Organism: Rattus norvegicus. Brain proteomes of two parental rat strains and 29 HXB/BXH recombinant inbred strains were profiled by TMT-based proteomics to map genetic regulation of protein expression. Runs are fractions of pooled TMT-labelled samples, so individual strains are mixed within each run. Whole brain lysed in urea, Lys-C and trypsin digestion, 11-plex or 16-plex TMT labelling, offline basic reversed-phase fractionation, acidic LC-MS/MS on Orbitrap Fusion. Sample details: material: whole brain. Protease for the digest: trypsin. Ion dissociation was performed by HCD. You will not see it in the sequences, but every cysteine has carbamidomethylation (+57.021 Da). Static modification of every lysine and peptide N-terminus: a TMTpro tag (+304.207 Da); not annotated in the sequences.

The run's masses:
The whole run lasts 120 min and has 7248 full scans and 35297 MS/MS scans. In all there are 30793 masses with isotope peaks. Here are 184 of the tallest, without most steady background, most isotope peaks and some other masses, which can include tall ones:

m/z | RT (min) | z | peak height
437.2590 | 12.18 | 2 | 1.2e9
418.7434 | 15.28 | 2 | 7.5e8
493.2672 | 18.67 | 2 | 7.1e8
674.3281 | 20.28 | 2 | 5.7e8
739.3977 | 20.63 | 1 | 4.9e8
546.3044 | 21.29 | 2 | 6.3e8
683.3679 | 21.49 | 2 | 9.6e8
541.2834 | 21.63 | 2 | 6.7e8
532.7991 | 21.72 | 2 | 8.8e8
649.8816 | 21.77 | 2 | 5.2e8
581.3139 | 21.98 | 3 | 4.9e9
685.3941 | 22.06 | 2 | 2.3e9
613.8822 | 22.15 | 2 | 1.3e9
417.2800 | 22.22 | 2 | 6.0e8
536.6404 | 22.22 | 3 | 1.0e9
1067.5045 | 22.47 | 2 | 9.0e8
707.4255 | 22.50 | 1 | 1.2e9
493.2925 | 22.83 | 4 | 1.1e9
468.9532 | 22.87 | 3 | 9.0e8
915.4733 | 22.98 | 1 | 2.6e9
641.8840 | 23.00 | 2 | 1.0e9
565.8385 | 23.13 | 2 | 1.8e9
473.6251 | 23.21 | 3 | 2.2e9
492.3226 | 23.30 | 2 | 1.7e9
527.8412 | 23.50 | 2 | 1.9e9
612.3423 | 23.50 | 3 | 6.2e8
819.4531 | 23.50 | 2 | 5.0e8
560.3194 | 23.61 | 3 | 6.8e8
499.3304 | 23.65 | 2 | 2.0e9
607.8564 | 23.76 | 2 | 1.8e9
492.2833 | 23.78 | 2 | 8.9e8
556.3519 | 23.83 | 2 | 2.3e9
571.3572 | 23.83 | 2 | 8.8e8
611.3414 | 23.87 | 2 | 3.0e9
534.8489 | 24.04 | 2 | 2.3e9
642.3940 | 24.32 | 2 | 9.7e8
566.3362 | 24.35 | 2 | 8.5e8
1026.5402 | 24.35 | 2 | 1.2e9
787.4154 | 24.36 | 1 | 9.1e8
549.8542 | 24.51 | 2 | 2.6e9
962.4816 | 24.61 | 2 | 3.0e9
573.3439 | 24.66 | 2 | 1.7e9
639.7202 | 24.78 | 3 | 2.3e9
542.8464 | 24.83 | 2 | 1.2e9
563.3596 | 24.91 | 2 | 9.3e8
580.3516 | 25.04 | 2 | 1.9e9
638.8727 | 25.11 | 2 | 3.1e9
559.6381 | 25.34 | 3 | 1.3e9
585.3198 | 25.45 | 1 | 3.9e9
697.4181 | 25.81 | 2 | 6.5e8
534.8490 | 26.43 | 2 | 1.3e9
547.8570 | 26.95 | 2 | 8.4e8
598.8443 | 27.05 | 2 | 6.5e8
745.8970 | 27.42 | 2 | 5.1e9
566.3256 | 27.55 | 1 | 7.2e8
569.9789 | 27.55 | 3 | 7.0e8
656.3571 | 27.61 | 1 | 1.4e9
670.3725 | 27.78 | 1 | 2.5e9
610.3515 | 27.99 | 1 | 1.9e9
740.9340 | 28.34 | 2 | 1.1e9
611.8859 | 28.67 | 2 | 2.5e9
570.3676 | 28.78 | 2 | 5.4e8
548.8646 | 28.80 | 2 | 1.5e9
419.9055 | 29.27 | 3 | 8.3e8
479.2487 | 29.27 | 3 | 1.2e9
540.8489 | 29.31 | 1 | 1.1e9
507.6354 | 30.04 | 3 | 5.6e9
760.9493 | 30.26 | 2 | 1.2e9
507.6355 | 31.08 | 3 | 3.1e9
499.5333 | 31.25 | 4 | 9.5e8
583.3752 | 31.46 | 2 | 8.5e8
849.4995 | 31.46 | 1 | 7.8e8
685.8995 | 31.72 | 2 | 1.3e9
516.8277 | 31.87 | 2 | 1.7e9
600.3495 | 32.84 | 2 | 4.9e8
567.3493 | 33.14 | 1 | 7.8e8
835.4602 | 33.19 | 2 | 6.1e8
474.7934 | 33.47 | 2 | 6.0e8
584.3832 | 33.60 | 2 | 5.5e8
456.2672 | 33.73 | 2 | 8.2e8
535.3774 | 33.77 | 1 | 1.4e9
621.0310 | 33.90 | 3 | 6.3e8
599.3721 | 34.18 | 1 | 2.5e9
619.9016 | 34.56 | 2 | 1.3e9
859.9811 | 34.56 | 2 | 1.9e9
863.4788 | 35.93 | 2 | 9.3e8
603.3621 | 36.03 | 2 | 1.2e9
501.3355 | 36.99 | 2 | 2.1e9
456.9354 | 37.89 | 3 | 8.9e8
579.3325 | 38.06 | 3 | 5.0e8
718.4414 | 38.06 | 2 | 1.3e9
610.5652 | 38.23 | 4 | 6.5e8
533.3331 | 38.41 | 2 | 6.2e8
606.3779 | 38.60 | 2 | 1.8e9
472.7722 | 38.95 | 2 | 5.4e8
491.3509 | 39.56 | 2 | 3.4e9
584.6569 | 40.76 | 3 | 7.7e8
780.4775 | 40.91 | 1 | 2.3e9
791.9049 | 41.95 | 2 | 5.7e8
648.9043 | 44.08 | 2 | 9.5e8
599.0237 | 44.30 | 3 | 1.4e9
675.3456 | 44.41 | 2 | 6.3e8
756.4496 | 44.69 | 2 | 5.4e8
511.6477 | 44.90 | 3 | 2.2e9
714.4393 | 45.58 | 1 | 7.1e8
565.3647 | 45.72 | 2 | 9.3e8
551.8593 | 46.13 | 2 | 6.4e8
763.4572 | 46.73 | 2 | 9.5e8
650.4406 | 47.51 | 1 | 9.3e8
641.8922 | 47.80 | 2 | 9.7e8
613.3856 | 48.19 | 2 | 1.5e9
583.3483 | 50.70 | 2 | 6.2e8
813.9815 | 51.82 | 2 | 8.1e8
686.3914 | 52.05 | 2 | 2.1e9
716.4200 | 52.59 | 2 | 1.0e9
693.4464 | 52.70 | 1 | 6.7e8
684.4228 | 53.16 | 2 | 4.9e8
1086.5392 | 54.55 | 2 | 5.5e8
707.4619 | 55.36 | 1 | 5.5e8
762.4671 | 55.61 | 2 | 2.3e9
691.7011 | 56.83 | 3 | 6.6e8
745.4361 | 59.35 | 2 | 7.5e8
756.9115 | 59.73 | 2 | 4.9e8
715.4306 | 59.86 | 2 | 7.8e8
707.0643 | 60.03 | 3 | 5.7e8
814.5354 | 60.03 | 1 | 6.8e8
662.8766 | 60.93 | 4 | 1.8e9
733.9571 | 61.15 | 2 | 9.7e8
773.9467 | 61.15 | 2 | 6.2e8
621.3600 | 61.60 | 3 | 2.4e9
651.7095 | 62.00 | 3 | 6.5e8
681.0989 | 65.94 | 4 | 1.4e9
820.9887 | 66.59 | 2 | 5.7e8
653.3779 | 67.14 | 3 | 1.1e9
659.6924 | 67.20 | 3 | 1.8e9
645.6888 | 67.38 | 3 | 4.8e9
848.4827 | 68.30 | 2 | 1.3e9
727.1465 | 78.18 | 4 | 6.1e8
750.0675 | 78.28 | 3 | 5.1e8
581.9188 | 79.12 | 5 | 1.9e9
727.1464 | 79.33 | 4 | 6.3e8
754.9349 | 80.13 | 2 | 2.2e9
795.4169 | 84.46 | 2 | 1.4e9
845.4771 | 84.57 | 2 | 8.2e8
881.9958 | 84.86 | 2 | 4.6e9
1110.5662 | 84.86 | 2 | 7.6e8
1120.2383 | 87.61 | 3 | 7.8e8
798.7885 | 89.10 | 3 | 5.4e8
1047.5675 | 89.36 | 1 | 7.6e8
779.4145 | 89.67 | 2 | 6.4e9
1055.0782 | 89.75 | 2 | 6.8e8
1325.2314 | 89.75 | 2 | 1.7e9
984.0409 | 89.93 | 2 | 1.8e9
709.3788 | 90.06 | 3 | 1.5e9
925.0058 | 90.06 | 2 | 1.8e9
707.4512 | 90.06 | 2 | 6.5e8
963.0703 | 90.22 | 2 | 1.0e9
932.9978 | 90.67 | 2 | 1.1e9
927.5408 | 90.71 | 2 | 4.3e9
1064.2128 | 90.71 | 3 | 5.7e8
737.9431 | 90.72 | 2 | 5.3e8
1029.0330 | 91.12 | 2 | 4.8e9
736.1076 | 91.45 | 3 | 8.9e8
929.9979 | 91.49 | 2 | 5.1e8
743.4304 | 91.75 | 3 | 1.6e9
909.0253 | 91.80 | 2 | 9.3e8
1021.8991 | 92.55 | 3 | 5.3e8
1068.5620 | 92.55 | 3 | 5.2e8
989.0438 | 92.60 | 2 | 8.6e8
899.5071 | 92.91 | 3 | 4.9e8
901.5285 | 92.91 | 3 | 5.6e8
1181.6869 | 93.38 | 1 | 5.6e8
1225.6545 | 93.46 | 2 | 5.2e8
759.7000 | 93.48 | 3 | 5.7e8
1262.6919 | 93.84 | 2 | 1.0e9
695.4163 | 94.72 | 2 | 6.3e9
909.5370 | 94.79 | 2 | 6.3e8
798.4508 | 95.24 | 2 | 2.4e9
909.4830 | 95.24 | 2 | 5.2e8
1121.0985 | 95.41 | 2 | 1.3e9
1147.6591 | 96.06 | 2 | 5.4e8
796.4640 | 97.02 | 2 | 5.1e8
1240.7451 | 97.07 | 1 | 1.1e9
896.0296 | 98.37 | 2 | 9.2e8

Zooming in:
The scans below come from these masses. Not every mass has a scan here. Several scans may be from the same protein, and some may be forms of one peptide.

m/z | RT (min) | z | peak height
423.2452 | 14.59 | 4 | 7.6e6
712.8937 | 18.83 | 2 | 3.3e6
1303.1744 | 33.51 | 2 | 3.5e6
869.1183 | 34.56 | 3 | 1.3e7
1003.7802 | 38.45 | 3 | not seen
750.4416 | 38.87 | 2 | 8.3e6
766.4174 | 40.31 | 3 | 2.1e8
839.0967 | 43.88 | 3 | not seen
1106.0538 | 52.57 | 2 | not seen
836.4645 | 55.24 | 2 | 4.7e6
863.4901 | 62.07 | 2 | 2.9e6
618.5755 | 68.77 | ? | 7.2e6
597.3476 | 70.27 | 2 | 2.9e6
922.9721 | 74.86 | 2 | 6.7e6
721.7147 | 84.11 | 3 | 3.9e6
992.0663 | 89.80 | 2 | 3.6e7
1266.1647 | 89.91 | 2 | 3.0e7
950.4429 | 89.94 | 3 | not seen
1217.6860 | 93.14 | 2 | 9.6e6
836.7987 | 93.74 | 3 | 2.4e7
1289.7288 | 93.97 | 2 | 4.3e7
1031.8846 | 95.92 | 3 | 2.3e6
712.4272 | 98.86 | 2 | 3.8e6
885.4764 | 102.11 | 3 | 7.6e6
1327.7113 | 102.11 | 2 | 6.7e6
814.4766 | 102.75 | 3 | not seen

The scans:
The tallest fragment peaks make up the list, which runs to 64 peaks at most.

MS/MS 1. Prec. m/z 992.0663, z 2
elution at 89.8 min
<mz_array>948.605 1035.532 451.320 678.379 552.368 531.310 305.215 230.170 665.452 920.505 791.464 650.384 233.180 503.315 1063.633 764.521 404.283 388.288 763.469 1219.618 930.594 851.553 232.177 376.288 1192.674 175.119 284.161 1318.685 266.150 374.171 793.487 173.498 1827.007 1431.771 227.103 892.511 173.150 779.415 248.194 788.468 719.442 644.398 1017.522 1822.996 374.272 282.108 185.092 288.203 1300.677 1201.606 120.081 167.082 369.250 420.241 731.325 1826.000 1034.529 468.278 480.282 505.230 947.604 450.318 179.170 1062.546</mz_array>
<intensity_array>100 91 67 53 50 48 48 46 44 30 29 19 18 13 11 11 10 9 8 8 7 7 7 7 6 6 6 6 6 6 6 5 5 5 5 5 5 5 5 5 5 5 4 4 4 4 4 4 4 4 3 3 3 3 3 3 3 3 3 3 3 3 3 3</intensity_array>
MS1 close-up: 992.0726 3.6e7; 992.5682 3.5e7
Labelled peaks:
451.320	y1
552.368	y2
665.452	y3
764.521	y4
851.553	y5
948.605	y6
1063.633	y7
1192.674	y8
531.310	b2
678.379	b3
791.464	b4
920.505	b5
1035.532	b6
1219.618	b8
1318.685	b9
1431.771	b10
930.594	y6-H2O
1017.522	b6-H2O
1201.606	b8-H2O
1300.677	b9-H2O
374.272	a1
503.315	a2
650.384	a3
763.469	a4
892.511	a5
167.082	int(PS-H2O)
185.092	int(PS)
266.150	int(PSV-H2O)
284.161	int(PSV)
505.230	int(FLED)
120.081	F immonium
305.215	intact tag
Peptide matches:
  PEFLEDPSVLTK, confident

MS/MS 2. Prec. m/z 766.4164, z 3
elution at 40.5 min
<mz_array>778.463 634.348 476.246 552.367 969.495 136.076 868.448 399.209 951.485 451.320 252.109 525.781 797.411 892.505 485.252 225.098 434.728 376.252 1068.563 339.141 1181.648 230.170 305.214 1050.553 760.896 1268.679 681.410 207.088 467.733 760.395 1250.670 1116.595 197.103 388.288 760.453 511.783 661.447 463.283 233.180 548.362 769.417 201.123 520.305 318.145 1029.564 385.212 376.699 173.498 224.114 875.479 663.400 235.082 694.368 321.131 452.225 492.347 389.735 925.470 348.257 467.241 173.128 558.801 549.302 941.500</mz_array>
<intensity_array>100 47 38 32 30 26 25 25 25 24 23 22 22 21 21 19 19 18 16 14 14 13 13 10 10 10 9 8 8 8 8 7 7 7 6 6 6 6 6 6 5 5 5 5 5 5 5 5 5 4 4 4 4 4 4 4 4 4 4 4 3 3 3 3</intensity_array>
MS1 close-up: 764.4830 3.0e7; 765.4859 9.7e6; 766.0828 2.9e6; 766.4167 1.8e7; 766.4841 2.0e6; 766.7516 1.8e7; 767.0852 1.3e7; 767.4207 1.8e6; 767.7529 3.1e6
Labelled peaks:
451.320	y1
552.367	y2
681.410	y3
778.463	y4
389.735	y4++
892.505	y5
1029.564	y6
1116.595	y7
558.801	y7++
376.252	b1
463.283	b2
520.305	b3
634.348	b4
797.411	b5
868.448	b6
969.495	b7
1068.563	b8
1181.648	b9
1268.679	b10
760.395	b12++
663.400	y3-H2O
760.453	y4-H2O
875.479	y5-NH3
951.485	b7-H2O
1050.553	b8-H2O
1250.670	b10-H2O
694.368	b11-H2O++
348.257	a1
769.417	a5
941.500	a7
173.128	int(TV-CO)
197.103	int(SH-CO)
201.123	int(TV)
207.088	int(SH-H2O)
224.114	int(HN-CO)
225.098	int(SH)
252.109	int(HN)
321.131	int(SHN-H2O)
339.141	int(SHN)
452.225	int(ISHN)
136.076	Y immonium
305.214	intact tag
760.896	b12++ isotope
Peptide matches:
  ASGNYATVISHNPETK, confident

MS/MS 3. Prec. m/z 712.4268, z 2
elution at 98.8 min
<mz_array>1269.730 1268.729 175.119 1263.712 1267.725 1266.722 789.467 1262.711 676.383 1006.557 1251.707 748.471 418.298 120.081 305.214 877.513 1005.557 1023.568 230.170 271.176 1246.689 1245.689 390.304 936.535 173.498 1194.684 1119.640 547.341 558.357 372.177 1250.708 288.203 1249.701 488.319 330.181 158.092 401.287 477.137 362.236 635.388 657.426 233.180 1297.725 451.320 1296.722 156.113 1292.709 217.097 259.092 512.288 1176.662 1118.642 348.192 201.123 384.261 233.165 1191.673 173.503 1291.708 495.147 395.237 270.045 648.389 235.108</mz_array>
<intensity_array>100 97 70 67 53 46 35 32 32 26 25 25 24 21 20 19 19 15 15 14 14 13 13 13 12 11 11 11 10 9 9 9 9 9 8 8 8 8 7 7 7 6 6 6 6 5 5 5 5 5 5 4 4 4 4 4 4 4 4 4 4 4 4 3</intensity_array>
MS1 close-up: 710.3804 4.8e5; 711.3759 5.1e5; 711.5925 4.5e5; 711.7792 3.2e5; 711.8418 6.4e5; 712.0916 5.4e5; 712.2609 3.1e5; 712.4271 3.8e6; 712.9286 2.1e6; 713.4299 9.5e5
Labelled peaks:
175.119	y1
288.203	y2
401.287	y3
488.319	y4
635.388	y5
748.471	y6
877.513	y7
1006.557	y8
418.298	b1
547.341	b2
676.383	b3
789.467	b4
936.535	b5
1023.568	b6
158.092	y1-NH3
271.176	y2-NH3
384.261	y3-NH3
1005.557	b6-H2O
1118.642	b7-H2O
390.304	a1
648.389	a3
330.181	int(LFS-H2O)
348.192	int(LFS)
372.177	int(EEL)
120.081	F immonium
305.214	intact tag
Peptide matches:
  IEELFSIIR, confident

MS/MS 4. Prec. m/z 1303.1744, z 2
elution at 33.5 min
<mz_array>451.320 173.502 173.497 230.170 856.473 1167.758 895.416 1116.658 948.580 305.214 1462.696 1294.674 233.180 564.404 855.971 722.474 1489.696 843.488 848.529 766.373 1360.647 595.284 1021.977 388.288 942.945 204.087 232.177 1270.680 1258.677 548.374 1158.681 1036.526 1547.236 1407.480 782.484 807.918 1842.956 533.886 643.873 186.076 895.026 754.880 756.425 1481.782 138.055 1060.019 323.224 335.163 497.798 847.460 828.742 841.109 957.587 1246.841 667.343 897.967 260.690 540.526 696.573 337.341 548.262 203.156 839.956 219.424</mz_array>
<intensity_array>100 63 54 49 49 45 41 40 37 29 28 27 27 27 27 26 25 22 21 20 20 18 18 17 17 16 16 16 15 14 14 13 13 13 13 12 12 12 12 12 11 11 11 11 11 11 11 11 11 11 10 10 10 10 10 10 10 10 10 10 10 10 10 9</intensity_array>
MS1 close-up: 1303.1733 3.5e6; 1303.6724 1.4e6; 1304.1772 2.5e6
Labelled peaks:
451.320	y1
564.404	y2
722.474	y4
1116.658	y8
855.971	y13++
766.373	b4
895.416	b5
1360.647	b9
1489.696	b10
847.460	y13-NH3++
667.343	a3
1294.674	p-NH3++
595.284	int(PPRDE)
305.214	intact tag
856.473	y13++ isotope
Peptide matches:
  TECAEPPRDEPPAEGTLK, probable

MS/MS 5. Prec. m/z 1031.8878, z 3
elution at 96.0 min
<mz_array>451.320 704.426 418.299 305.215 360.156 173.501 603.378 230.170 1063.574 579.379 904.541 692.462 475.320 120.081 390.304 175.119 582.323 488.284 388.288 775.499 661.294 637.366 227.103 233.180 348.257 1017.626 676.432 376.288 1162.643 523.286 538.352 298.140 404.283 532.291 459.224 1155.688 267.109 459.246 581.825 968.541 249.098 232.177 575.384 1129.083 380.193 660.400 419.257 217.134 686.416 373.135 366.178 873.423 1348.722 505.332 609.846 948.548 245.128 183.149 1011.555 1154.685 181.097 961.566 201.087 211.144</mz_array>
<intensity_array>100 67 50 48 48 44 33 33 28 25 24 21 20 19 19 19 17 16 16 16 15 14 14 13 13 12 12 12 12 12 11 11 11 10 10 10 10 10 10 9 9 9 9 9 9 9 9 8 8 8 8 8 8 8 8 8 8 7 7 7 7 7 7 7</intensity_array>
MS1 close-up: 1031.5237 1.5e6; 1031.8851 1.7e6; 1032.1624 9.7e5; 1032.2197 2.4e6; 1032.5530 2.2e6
Labelled peaks:
451.320	y1
579.379	y2
692.462	y3
968.541	y5
609.846	y7++
418.299	b1
475.320	b2
603.378	b3
704.426	b4
948.548	b6
1063.574	b7
1162.643	b8
775.499	y4-CH4SO
904.541	y5-CH4SO
1017.626	y6-CH4SO
1154.685	y7-CH4SO
686.416	b4-H2O
390.304	a1
575.384	a3
676.432	a4
217.134	int(PF-CO)
245.128	int(PF)
249.098	int(EH-H2O)
267.109	int(EH)
360.156	int(PFD)
366.178	int(VEH)
373.135	int(ADEG)
380.193	int(EHL)
459.224	int(PFDV)
120.081	F immonium
305.215	intact tag
1155.688	y7-CH4SO isotope
Peptide matches:
  LGQTPFDVADEGLVEHLEM(+15.99)LQK, confident

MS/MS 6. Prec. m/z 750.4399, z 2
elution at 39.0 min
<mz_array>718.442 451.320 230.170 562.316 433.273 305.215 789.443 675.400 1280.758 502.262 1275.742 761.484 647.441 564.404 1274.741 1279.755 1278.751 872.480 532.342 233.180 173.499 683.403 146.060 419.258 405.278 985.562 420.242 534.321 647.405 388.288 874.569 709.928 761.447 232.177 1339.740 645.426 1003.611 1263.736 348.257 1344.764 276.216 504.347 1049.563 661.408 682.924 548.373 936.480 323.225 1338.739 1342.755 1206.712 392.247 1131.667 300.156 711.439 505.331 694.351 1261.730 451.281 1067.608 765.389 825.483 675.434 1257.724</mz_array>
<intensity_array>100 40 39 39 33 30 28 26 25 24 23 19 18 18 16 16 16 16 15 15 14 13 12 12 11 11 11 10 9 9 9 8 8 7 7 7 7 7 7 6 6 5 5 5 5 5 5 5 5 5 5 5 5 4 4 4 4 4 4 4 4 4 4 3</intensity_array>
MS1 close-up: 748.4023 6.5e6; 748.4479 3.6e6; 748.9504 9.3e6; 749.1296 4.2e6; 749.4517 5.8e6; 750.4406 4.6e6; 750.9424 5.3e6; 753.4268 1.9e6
Labelled peaks:
451.320	y1
564.404	y2
711.439	y3
825.483	y4
1067.608	y6
433.273	b1
562.316	b2
675.400	b3
789.443	b4
936.480	b5
1049.563	b6
647.441	y3-CH4SO
761.484	y4-CH4SO
874.569	y5-CH4SO
1003.611	y6-CH4SO
872.480	b5-CH4SO
985.562	b6-CH4SO
405.278	a1
534.321	a2
647.405	a3
761.447	a4
718.442	p-CH4SO++
305.215	intact tag
Peptide matches:
  QEINM(+15.99)LK, confident

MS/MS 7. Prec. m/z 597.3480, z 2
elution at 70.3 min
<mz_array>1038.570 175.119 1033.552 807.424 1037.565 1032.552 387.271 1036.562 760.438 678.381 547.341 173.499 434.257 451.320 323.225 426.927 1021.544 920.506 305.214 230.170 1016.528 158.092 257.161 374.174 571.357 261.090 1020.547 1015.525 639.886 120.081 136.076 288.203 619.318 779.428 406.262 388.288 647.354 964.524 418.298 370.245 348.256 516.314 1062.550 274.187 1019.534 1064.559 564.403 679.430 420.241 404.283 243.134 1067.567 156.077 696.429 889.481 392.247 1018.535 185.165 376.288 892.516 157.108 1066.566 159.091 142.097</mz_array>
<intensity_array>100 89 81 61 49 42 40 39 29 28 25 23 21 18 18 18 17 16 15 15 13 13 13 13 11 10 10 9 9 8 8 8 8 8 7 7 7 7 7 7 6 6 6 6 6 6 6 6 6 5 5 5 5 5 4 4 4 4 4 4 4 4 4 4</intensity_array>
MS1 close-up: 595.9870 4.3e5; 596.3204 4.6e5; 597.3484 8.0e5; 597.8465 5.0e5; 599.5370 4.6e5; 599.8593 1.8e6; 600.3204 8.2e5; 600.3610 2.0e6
Labelled peaks:
175.119	y1
274.187	y2
387.271	y3
516.314	y4
647.354	y5
418.298	b1
547.341	b2
678.381	b3
807.424	b4
920.506	b5
157.108	y1-H2O
158.092	y1-NH3
257.161	y2-NH3
370.245	y3-NH3
779.428	a4
892.516	a5
374.174	int(MEL)
305.214	intact tag
Peptide matches:
  LEMELVR, probable

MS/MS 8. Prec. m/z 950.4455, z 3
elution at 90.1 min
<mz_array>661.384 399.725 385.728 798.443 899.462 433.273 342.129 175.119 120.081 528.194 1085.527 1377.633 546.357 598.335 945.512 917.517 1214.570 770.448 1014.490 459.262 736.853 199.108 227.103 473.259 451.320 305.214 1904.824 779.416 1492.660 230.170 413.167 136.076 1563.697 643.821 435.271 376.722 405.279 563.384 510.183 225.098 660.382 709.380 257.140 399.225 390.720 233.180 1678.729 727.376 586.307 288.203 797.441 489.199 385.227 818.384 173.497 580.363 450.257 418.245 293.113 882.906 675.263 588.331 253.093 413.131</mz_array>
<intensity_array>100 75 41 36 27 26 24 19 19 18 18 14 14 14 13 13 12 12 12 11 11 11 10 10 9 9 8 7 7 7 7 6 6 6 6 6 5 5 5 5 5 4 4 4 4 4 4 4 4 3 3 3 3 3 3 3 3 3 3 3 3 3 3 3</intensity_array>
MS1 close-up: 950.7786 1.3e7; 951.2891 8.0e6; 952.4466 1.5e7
Labelled peaks:
175.119	y1
288.203	y2
435.271	y3
598.335	y4
727.376	y5
899.462	y7
1014.490	y8
1085.527	y9
1214.570	y10
1377.633	y11
1492.660	y12
1563.697	y13
1678.729	y14
1904.824	y16
433.273	b1
546.357	b2
661.384	b3
798.443	b4
399.725	b4++
945.512	b5
473.259	b5++
586.307	b7++
643.821	b8++
736.853	b10++
818.384	b11++
882.906	b12++
418.245	y3-NH3
390.720	b4-H2O++
405.279	a1
770.448	a4
917.517	a5
199.108	int(PE-CO)
225.098	int(DH-CO)
227.103	int(PE)
253.093	int(DH)
293.113	int(YE)
342.129	int(PED)
413.167	int(PEDA)
489.199	int(FPED)
528.194	int(PEDAD)
120.081	F immonium
136.076	Y immonium
305.214	intact tag
Peptide matches:
  QIDHFPEDADYEADTAEYFLR, confident

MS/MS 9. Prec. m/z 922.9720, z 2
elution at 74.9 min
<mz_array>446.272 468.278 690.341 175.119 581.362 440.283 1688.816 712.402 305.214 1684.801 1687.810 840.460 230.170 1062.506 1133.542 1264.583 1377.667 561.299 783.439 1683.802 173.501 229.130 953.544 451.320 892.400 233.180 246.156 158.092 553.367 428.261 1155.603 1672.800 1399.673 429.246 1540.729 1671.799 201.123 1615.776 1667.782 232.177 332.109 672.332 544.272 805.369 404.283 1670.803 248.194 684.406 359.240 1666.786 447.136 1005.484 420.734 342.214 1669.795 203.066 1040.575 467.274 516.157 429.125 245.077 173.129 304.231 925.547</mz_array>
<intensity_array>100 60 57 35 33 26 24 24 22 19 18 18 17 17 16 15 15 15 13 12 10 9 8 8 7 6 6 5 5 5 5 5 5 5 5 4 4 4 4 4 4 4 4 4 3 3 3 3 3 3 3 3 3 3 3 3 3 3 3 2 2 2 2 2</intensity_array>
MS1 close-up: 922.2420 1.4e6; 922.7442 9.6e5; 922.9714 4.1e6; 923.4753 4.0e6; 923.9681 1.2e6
Labelled peaks:
175.119	y1
246.156	y2
359.240	y3
446.272	y4
561.299	y5
690.341	y6
805.369	y7
892.400	y8
1005.484	y9
1062.506	y10
1133.542	y11
1264.583	y12
1377.667	y13
468.278	b1
581.362	b2
712.402	b3
783.439	b4
840.460	b5
953.544	b6
1040.575	b7
1155.603	b8
1399.673	b10
158.092	y1-NH3
229.130	y2-NH3
342.214	y3-NH3
428.261	y4-H2O
429.246	y4-NH3
544.272	y5-NH3
672.332	y6-H2O
440.283	a1
553.367	a2
684.406	a3
925.547	a6
173.129	int(IS-CO)
201.123	int(IS)
203.066	int(SD)
245.077	int(DE)
332.109	int(SDE)
447.136	int(SDED)
305.214	intact tag
Peptide matches:
  YLMAGISDEDSLAR, confident

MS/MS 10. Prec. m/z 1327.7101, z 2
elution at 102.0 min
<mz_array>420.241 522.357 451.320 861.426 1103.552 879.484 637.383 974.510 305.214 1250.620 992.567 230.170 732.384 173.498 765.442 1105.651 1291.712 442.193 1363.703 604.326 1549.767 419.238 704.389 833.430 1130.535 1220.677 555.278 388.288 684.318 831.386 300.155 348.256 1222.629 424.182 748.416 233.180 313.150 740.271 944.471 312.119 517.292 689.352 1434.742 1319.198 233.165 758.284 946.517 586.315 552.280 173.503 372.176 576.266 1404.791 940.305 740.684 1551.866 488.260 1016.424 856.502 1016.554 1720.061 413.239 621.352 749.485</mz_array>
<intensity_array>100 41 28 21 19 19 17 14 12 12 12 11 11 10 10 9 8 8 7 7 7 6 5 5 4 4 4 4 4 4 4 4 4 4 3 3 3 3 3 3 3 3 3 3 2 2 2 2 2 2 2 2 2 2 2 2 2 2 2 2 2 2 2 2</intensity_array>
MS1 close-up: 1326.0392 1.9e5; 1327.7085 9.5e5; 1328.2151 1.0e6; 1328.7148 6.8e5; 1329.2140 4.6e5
Labelled peaks:
451.320	y1
522.357	y2
637.383	y3
765.442	y4
879.484	y5
992.567	y6
1105.651	y7
1220.677	y8
1291.712	y9
1404.791	y10
1551.866	y11
420.241	b1
517.292	b2
604.326	b3
732.384	b4
861.426	b5
974.510	b6
1103.552	b7
1250.620	b8
1363.703	b9
1434.742	b10
1549.767	b11
748.416	y4-NH3
586.315	b3-H2O
704.389	a4
833.430	a5
946.517	a6
1222.629	a8
1319.198	p-NH3++
300.155	int(IAD)
313.150	int(PSQ)
372.176	int(ELE)
413.239	int(IADI)
442.193	int(PSQE)
555.278	int(PSQEL)
684.318	int(PSQELE)
305.214	intact tag
Peptide matches:
  DPSQELEFIADILNQDAK, confident

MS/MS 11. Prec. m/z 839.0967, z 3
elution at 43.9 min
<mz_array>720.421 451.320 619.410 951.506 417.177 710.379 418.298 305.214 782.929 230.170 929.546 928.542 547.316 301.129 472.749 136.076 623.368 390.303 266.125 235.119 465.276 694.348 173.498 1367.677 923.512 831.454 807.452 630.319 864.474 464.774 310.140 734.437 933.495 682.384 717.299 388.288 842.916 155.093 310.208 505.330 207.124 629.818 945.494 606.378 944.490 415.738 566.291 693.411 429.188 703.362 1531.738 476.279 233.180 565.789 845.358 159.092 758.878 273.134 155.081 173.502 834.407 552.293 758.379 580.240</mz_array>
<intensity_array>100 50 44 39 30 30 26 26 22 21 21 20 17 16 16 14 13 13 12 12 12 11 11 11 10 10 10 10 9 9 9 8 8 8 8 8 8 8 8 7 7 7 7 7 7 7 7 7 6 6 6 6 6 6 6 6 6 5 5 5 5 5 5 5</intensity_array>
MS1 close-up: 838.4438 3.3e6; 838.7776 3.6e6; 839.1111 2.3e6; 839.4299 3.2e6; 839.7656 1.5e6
Labelled peaks:
451.320	y1
623.368	y3
720.421	y4
418.298	b1
505.330	b2
606.378	b3
693.411	b4
807.452	b5
864.474	b6
951.506	b7
1367.677	b11
834.407	b13++
831.454	y5-NH3
415.738	y5-H2O++
566.291	y7-NH3++
933.495	b7-H2O
390.303	a1
923.512	a7
155.081	int(PG)
266.125	int(HQ)
273.134	int(YH-CO)
301.129	int(YH)
417.177	int(PGFD)
429.188	int(YHQ)
580.240	int(PGFDY)
717.299	int(PGFDYH)
136.076	Y immonium
305.214	intact tag
Peptide matches:
  ISTSNGSPGFDYHQPGDK, confident

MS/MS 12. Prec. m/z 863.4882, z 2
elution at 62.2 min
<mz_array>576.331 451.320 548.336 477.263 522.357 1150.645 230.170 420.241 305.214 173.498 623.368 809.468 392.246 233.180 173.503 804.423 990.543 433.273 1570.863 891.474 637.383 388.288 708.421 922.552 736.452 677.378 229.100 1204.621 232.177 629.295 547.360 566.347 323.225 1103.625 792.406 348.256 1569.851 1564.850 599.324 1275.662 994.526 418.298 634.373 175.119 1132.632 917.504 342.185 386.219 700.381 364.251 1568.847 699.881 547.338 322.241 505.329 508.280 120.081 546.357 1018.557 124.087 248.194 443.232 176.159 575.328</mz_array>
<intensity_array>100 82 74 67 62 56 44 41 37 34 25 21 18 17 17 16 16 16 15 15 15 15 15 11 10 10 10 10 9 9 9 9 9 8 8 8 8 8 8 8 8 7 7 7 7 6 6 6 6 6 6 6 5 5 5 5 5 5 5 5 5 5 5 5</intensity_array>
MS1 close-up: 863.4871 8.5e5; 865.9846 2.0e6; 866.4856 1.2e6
Labelled peaks:
451.320	y1
522.357	y2
637.383	y3
708.421	y4
809.468	y5
922.552	y6
1150.645	y8
420.241	b1
477.263	b2
576.331	b3
804.423	b5
917.504	b6
1018.557	b7
1204.621	b9
1275.662	b10
505.329	y2-NH3
1132.632	y8-H2O
392.246	a1
548.336	a3
229.100	int(PM)
342.185	int(PML)
443.232	int(PMLT)
629.295	int(PMLTAD)
305.214	intact tag
Peptide matches:
  DGVPMLTADAK, confident

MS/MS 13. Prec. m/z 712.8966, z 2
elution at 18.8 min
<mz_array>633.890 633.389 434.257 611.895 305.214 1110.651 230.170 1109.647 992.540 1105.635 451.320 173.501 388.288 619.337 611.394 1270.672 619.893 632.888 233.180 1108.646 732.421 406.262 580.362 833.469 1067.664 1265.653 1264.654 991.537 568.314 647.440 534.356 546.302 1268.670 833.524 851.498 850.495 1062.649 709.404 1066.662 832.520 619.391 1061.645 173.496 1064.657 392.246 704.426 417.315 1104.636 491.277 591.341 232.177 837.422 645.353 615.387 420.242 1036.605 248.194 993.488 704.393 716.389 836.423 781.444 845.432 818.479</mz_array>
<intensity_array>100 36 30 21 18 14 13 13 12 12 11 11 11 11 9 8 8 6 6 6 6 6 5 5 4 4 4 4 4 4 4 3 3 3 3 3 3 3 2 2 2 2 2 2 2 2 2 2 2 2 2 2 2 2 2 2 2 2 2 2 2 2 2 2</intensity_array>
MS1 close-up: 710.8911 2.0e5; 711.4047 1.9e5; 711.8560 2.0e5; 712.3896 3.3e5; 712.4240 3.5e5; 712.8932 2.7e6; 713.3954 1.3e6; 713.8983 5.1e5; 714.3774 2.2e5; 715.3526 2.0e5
Labelled peaks:
451.320	y1
580.362	y2
709.404	y3
991.537	y6
434.257	b1
645.353	b3
716.389	b4
845.432	b5
406.262	a1
305.214	intact tag
Peptide matches:
  EPNAEEK, probable

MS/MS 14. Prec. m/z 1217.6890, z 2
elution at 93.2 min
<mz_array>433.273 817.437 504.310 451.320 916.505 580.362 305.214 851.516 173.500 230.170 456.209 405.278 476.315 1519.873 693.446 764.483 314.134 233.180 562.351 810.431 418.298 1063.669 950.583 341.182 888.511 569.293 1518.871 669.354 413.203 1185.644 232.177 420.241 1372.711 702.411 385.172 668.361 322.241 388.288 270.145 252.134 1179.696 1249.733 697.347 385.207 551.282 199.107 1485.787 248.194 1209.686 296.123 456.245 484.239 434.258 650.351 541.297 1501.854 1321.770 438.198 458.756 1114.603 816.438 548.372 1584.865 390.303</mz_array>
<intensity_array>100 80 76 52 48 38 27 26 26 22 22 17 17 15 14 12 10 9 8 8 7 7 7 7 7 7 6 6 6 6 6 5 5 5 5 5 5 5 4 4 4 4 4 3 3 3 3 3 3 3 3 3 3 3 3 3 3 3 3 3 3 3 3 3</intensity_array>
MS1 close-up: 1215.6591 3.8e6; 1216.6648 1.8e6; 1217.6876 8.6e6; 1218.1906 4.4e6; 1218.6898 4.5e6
Labelled peaks:
451.320	y1
580.362	y2
693.446	y3
764.483	y4
851.516	y5
950.583	y6
1063.669	y7
1249.733	y9
1518.871	y12
433.273	b1
504.310	b2
702.411	b4
817.437	b5
916.505	b6
1114.603	b8
1185.644	b9
562.351	y2-H2O
1501.854	y12-NH3
405.278	a1
476.315	a2
888.511	a6
199.107	int(PT)
252.134	int(APT-H2O)
270.145	int(APT)
296.123	int(PTD-H2O)
314.134	int(PTD)
341.182	int(PTAA)
385.172	int(APTD)
413.203	int(PTDV)
456.209	int(PTAAD)
569.293	int(PTAADL)
305.214	intact tag
Peptide matches:
  QAPTDVPTAADLVSAIEK, confident

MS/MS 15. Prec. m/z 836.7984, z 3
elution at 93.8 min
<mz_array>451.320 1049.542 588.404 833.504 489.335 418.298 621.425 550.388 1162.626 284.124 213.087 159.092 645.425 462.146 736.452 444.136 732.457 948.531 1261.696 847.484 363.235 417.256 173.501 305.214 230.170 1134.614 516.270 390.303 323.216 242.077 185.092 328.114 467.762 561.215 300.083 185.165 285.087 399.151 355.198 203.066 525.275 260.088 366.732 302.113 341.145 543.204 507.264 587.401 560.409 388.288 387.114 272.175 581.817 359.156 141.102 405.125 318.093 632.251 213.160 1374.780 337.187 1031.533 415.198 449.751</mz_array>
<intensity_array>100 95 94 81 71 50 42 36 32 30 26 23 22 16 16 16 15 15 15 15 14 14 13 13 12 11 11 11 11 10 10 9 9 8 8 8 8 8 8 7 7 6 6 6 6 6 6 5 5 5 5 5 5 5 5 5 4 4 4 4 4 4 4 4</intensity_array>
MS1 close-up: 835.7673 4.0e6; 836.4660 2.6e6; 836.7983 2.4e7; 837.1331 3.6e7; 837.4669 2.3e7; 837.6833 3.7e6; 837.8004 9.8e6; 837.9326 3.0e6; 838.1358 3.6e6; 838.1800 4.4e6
Labelled peaks:
451.320	y1
550.388	y2
621.425	y3
736.452	y4
833.504	y5
417.256	y5++
948.531	y6
1134.614	y7
418.298	b1
489.335	b2
588.404	b3
645.425	b4
732.457	b5
847.484	b6
1049.542	b8
1162.626	b9
1261.696	b10
1374.780	b11
1031.533	b8-H2O
390.303	a1
560.409	a3
185.092	int(DP-CO)
185.165	int(LV-CO)
203.066	int(SD)
213.087	int(DP)
213.160	int(LV)
242.077	int(GSD-H2O)
260.088	int(GSD)
284.124	int(PDA)
300.083	int(DSD-H2O)
302.113	int(WD)
318.093	int(DSD)
328.114	int(DPD)
359.156	int(VGSD)
399.151	int(DPDA)
405.125	int(SDSD)
415.198	int(IWD)
159.092	W immonium
305.214	intact tag
Peptide matches:
  IAVGSDSDLVIWDPDAVK, confident

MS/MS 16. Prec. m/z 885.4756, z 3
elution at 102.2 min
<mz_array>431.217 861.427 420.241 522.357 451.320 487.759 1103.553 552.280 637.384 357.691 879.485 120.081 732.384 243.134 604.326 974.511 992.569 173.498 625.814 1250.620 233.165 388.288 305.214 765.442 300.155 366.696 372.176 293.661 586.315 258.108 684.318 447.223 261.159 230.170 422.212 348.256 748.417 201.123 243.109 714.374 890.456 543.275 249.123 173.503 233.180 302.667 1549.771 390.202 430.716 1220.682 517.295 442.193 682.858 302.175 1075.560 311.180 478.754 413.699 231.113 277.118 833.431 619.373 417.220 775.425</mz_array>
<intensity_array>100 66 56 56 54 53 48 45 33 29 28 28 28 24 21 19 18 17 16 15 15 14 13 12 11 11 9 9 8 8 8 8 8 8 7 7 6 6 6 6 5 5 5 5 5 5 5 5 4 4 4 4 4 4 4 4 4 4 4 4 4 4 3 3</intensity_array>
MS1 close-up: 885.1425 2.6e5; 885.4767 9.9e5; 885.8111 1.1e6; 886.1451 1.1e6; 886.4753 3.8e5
Same neutral mass as scan 10, at another charge and at about the same time. The peaks in common include that scan's b11, y1, y2, y3, y4, y5, y6 and y8.
Labelled peaks:
451.320	y1
522.357	y2
637.384	y3
765.442	y4
879.485	y5
992.569	y6
1220.682	y8
420.241	b1
517.295	b2
604.326	b3
732.384	b4
861.427	b5
974.511	b6
1103.553	b7
1250.620	b8
1549.771	b11
619.373	y3-H2O
748.417	y4-NH3
586.315	b3-H2O
714.374	b4-H2O
833.431	a5
1075.560	a7
233.165	int(FI-CO)
243.109	int(NQ)
243.134	int(EL)
249.123	int(EF-CO)
258.108	int(QE)
261.159	int(FI)
277.118	int(EF)
300.155	int(IAD)
372.176	int(ELE)
390.202	int(LEF)
442.193	int(PSQE)
447.223	int(FIAD)
684.318	int(PSQELE)
120.081	F immonium
305.214	intact tag
Peptide matches:
  DPSQELEFIADILNQDAK, confident

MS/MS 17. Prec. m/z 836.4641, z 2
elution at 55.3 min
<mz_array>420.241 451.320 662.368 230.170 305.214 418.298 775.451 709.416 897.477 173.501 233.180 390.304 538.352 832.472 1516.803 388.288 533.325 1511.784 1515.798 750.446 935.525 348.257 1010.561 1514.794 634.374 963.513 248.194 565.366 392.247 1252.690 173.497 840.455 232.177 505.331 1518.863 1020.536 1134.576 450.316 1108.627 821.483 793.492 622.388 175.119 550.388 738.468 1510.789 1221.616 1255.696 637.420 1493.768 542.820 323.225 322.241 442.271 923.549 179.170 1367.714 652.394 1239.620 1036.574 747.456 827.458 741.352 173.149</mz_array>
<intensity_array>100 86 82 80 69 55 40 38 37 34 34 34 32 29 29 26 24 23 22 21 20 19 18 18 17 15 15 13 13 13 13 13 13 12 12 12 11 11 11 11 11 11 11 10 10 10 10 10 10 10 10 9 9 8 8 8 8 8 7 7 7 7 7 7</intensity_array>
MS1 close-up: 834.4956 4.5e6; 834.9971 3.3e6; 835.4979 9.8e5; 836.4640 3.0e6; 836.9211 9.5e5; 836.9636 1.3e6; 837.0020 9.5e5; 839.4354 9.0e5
Labelled peaks:
451.320	y1
538.352	y2
652.394	y3
709.416	y4
840.455	y5
897.477	y6
1010.561	y7
1252.690	y9
420.241	b1
533.325	b2
662.368	b3
775.451	b4
832.472	b5
963.513	b6
1020.536	b7
1134.576	b8
1221.616	b9
392.247	a1
505.331	a2
634.374	a3
747.456	a4
935.525	a6
827.458	p-H2O++
305.214	intact tag
Peptide matches:
  DLELGMGNSK, confident

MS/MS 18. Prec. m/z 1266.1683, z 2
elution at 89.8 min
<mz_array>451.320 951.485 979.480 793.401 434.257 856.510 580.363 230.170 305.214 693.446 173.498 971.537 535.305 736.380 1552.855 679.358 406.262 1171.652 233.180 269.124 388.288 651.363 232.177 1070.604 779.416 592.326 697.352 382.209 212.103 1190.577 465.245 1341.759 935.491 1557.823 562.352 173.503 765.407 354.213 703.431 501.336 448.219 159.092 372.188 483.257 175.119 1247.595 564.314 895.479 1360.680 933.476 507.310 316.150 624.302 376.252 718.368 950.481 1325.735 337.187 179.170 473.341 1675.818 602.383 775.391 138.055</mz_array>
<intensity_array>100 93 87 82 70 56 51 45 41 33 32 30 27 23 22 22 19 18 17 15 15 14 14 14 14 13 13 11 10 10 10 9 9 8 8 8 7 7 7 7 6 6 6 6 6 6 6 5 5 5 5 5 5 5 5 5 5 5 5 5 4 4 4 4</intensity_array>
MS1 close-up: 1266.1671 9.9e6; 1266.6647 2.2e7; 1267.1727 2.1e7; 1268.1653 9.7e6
Labelled peaks:
451.320	y1
580.363	y2
693.446	y3
856.510	y4
971.537	y5
1070.604	y6
1171.652	y7
1341.759	y9
1552.855	y11
434.257	b1
535.305	b2
592.326	b3
679.358	b4
736.380	b5
793.401	b6
979.480	b7
1190.577	b9
1247.595	b10
1360.680	b11
1675.818	b14
562.352	y2-H2O
718.368	b5-H2O
775.391	b6-H2O
406.262	a1
507.310	a2
651.363	a4
765.407	a6
951.485	a7
212.103	int(PN)
269.124	int(PNG)
316.150	int(TVD)
382.209	int(PNGL)
483.257	int(PNGLT)
159.092	W immonium
305.214	intact tag
Peptide matches:
  ETGSGGWPNGLTVDYLEK, confident

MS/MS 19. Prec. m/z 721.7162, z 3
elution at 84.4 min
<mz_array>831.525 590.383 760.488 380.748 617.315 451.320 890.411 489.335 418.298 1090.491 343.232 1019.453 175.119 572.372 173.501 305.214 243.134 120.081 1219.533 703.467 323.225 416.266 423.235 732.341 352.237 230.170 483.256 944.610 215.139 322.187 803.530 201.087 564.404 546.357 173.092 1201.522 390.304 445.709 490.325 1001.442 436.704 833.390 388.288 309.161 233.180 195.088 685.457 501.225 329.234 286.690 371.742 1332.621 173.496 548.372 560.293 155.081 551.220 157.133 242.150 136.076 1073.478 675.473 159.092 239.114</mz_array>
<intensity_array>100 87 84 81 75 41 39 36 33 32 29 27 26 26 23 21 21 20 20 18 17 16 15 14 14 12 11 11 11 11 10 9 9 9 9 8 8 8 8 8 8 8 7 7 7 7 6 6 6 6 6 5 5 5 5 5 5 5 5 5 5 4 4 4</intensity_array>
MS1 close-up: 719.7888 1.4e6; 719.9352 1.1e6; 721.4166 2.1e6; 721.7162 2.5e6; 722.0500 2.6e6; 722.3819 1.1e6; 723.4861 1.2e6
Labelled peaks:
175.119	y1
322.187	y2
423.235	y3
560.293	y4
617.315	y5
309.161	y5++
732.341	y6
833.390	y7
890.411	y8
445.709	y8++
1019.453	y9
1090.491	y10
1219.533	y11
1332.621	y12
418.298	b1
489.335	b2
590.383	b3
703.467	b4
760.488	b5
831.525	b6
944.610	b7
436.704	y8-H2O++
1001.442	y9-H2O
501.225	y9-H2O++
1201.522	y11-H2O
572.372	b3-H2O
685.457	b4-H2O
390.304	a1
675.473	a4
803.530	a6
155.081	int(AT-H2O)
173.092	int(AT)
195.088	int(GH)
201.087	int(EA)
215.139	int(TL)
239.114	int(HT)
242.150	int(LGA)
243.134	int(LE)
120.081	F immonium
305.214	intact tag
Peptide matches:
  LATLGALEAEGTDGHTFR, confident

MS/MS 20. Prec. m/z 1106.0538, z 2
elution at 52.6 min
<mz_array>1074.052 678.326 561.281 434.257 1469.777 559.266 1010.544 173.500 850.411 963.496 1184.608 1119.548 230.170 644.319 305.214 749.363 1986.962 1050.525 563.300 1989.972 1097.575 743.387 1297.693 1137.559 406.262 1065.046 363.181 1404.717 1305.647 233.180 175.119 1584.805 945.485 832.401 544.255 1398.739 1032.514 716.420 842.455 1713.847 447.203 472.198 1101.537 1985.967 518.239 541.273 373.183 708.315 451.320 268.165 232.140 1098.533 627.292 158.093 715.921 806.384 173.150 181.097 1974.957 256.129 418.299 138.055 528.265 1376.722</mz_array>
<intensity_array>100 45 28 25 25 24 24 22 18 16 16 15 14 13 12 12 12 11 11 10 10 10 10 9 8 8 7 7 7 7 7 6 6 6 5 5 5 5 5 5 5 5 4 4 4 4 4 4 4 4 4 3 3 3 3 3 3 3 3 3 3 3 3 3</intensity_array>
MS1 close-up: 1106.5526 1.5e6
Labelled peaks:
175.119	y1
232.140	y2
363.181	y3
561.281	y5
708.315	y6
434.257	b1
563.300	b2
678.326	b3
749.363	b4
850.411	b5
963.496	b6
1050.525	b7
1137.559	b8
1305.647	b10
1404.717	b11
158.093	y1-NH3
447.203	y4-NH3
544.255	y5-NH3
644.319	y6-CH4SO
743.387	y7-CH4SO
842.455	y8-CH4SO
1010.544	y10-CH4SO
1097.575	y11-CH4SO
1184.608	y12-CH4SO
1297.693	y13-CH4SO
1398.739	y14-CH4SO
1469.777	y15-CH4SO
1584.805	y16-CH4SO
1713.847	y17-CH4SO
832.401	b5-H2O
945.485	b6-H2O
1032.514	b7-H2O
1119.548	b8-H2O
406.262	a1
1376.722	a11
1074.052	p-CH4SO++
256.129	int(SPA)
268.165	int(PAV)
305.214	intact tag
Peptide matches:
  EEDATLSSPAVVM(+15.99)PTMGR, confident

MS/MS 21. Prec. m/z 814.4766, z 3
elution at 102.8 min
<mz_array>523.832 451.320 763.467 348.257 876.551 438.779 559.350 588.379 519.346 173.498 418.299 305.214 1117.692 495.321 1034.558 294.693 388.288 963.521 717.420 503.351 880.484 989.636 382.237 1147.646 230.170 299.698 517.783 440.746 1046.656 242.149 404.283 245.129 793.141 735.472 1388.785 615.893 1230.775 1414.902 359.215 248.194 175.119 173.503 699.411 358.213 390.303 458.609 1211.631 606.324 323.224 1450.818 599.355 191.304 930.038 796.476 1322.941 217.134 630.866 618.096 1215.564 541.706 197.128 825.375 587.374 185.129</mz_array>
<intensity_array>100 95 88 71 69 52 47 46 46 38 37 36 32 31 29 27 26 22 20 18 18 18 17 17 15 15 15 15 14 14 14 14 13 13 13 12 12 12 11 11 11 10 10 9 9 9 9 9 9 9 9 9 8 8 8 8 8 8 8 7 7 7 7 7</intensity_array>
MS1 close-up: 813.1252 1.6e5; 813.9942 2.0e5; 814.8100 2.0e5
Labelled peaks:
451.320	y1
588.379	y2
294.693	y2++
717.420	y3
359.215	y3++
880.484	y4
440.746	y4++
1211.631	y7
606.324	y7++
418.299	b1
519.346	b2
763.467	b4
876.551	b5
989.636	b6
1046.656	b7
1117.692	b8
1230.775	b9
1414.902	b11
699.411	y3-H2O
963.521	y5-CH4SO
1034.558	y6-CH4SO
1147.646	y7-CH4SO
1388.785	y10-CH4SO
390.303	a1
735.472	a4
793.141	p-CH4SO+++
185.129	int(AL)
217.134	int(PF-CO)
242.149	int(LGA)
245.129	int(PF)
358.213	int(PFI)
599.355	int(PFILGA)
305.214	intact tag
Peptide matches:
  LTPFILGALIAM(+15.99)YEHK, confident

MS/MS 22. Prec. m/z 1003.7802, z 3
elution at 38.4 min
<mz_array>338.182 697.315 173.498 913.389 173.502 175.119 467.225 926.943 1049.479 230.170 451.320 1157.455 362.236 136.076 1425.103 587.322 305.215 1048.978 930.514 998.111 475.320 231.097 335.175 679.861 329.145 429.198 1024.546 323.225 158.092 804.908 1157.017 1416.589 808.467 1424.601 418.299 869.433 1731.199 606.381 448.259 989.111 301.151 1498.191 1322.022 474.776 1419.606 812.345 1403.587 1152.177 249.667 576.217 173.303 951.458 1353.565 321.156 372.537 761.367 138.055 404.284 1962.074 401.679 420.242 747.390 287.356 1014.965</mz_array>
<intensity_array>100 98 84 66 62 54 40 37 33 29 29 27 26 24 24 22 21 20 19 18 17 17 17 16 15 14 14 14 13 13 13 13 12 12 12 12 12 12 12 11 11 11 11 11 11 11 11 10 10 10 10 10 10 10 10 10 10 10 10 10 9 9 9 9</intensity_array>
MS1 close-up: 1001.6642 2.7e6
Labelled peaks:
175.119	y1
338.182	y2
467.225	y3
697.315	y5
812.345	y6
913.389	y7
1157.455	y9
362.236	b1
475.320	b2
587.322	b9++
679.861	b11++
804.908	b13++
869.433	b14++
926.943	b15++
1048.978	b17++
1157.017	b19++
158.092	y1-NH3
321.156	y2-NH3
930.514	b7-NH3
998.111	p-NH3+++
231.097	int(TE)
136.076	Y immonium
305.215	intact tag
1049.479	b17++ isotope
Peptide matches:
  GLMAGGRPEGQYSEDEDTDTEEYR, confident

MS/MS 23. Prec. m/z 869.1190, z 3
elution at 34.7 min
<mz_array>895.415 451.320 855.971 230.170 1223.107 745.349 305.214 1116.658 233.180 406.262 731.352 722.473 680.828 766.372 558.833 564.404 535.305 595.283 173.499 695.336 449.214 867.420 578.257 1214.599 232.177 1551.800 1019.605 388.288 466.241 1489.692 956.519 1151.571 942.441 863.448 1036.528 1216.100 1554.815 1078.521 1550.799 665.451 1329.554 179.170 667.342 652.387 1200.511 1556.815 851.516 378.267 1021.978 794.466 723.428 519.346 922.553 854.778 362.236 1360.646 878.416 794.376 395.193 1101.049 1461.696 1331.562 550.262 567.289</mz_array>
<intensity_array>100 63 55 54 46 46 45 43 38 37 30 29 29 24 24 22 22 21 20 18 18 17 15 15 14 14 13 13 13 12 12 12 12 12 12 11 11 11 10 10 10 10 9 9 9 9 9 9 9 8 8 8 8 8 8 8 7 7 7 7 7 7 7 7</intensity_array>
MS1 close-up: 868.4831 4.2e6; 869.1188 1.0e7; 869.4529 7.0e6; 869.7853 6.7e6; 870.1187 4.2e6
Same neutral mass as scan 4, at another charge. Recurring here: that scan's b5, b9, b10, y1, y2, y4, y8 and y13++.
Labelled peaks:
451.320	y1
564.404	y2
665.451	y3
722.473	y4
851.516	y5
922.553	y6
1019.605	y7
1116.658	y8
558.833	y8++
855.971	y13++
406.262	b1
535.305	b2
695.336	b3
766.372	b4
895.415	b5
1360.646	b9
680.828	b9++
1489.692	b10
745.349	b10++
942.441	b14++
378.267	a1
667.342	a3
867.420	a5
1461.696	a10
863.448	p-NH3+++
395.193	int(AEPP)
466.241	int(PPRD)
595.283	int(PPRDE)
305.214	intact tag
Peptide matches:
  TECAEPPRDEPPAEGTLK, confident

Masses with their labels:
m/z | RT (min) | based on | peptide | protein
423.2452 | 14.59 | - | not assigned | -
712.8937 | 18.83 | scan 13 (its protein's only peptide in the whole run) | EPNAEEK | Dnajb5 (rests on one peptide)
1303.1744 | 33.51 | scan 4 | TECAEPPRDEPPAEGTLK | Ppp5c
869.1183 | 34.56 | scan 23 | TECAEPPRDEPPAEGTLK | Ppp5c
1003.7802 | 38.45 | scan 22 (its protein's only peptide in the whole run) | GLMAGGRPEGQYSEDEDTDTEEYR | Ric8a (rests on one peptide)
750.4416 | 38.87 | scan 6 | QEINM(+15.99)LK | Mink1
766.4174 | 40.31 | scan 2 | ASGNYATVISHNPETK | Rpl8
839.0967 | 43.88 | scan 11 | ISTSNGSPGFDYHQPGDK | Kalrn
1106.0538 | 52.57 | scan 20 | EEDATLSSPAVVM(+15.99)PTMGR | Aldh6a1
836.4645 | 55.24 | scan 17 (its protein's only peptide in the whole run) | DLELGMGNSK | Trpc3 (rests on one peptide)
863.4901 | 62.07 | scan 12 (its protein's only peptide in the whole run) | DGVPMLTADAK | F11r (rests on one peptide)
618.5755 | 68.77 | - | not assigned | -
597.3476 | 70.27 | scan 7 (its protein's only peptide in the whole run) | LEMELVR | Ccdc88c (rests on one peptide)
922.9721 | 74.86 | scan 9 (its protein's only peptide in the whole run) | YLMAGISDEDSLAR | Plch2 (rests on one peptide)
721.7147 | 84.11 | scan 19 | LATLGALEAEGTDGHTFR | Entpd5
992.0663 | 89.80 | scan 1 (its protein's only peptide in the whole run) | PEFLEDPSVLTK | Tmpo (rests on one peptide)
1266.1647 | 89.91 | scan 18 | ETGSGGWPNGLTVDYLEK | Lrp1
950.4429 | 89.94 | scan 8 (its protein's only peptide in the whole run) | QIDHFPEDADYEADTAEYFLR | Cacng2 (rests on one peptide)
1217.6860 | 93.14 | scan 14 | QAPTDVPTAADLVSAIEK | Kalrn
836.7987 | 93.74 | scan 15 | IAVGSDSDLVIWDPDAVK | Dpysl3
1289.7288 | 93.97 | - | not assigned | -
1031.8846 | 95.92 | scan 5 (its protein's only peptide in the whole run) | LGQTPFDVADEGLVEHLEM(+15.99)LQK | Ppp1r12b (rests on one peptide)
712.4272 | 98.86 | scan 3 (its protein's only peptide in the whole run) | IEELFSIIR | Anapc2 (rests on one peptide)
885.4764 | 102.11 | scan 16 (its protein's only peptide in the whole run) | DPSQELEFIADILNQDAK | Fnta (rests on one peptide)
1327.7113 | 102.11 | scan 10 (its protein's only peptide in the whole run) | DPSQELEFIADILNQDAK | Fnta (rests on one peptide)
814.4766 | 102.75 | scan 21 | LTPFILGALIAM(+15.99)YEHK | Gpi

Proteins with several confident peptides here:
- Scans 11 and 14: 2 peptides of Kalirin (Kalrn, P97924). These scans cover residues 1836-1853 and 2263-2280 of its 2959 residues.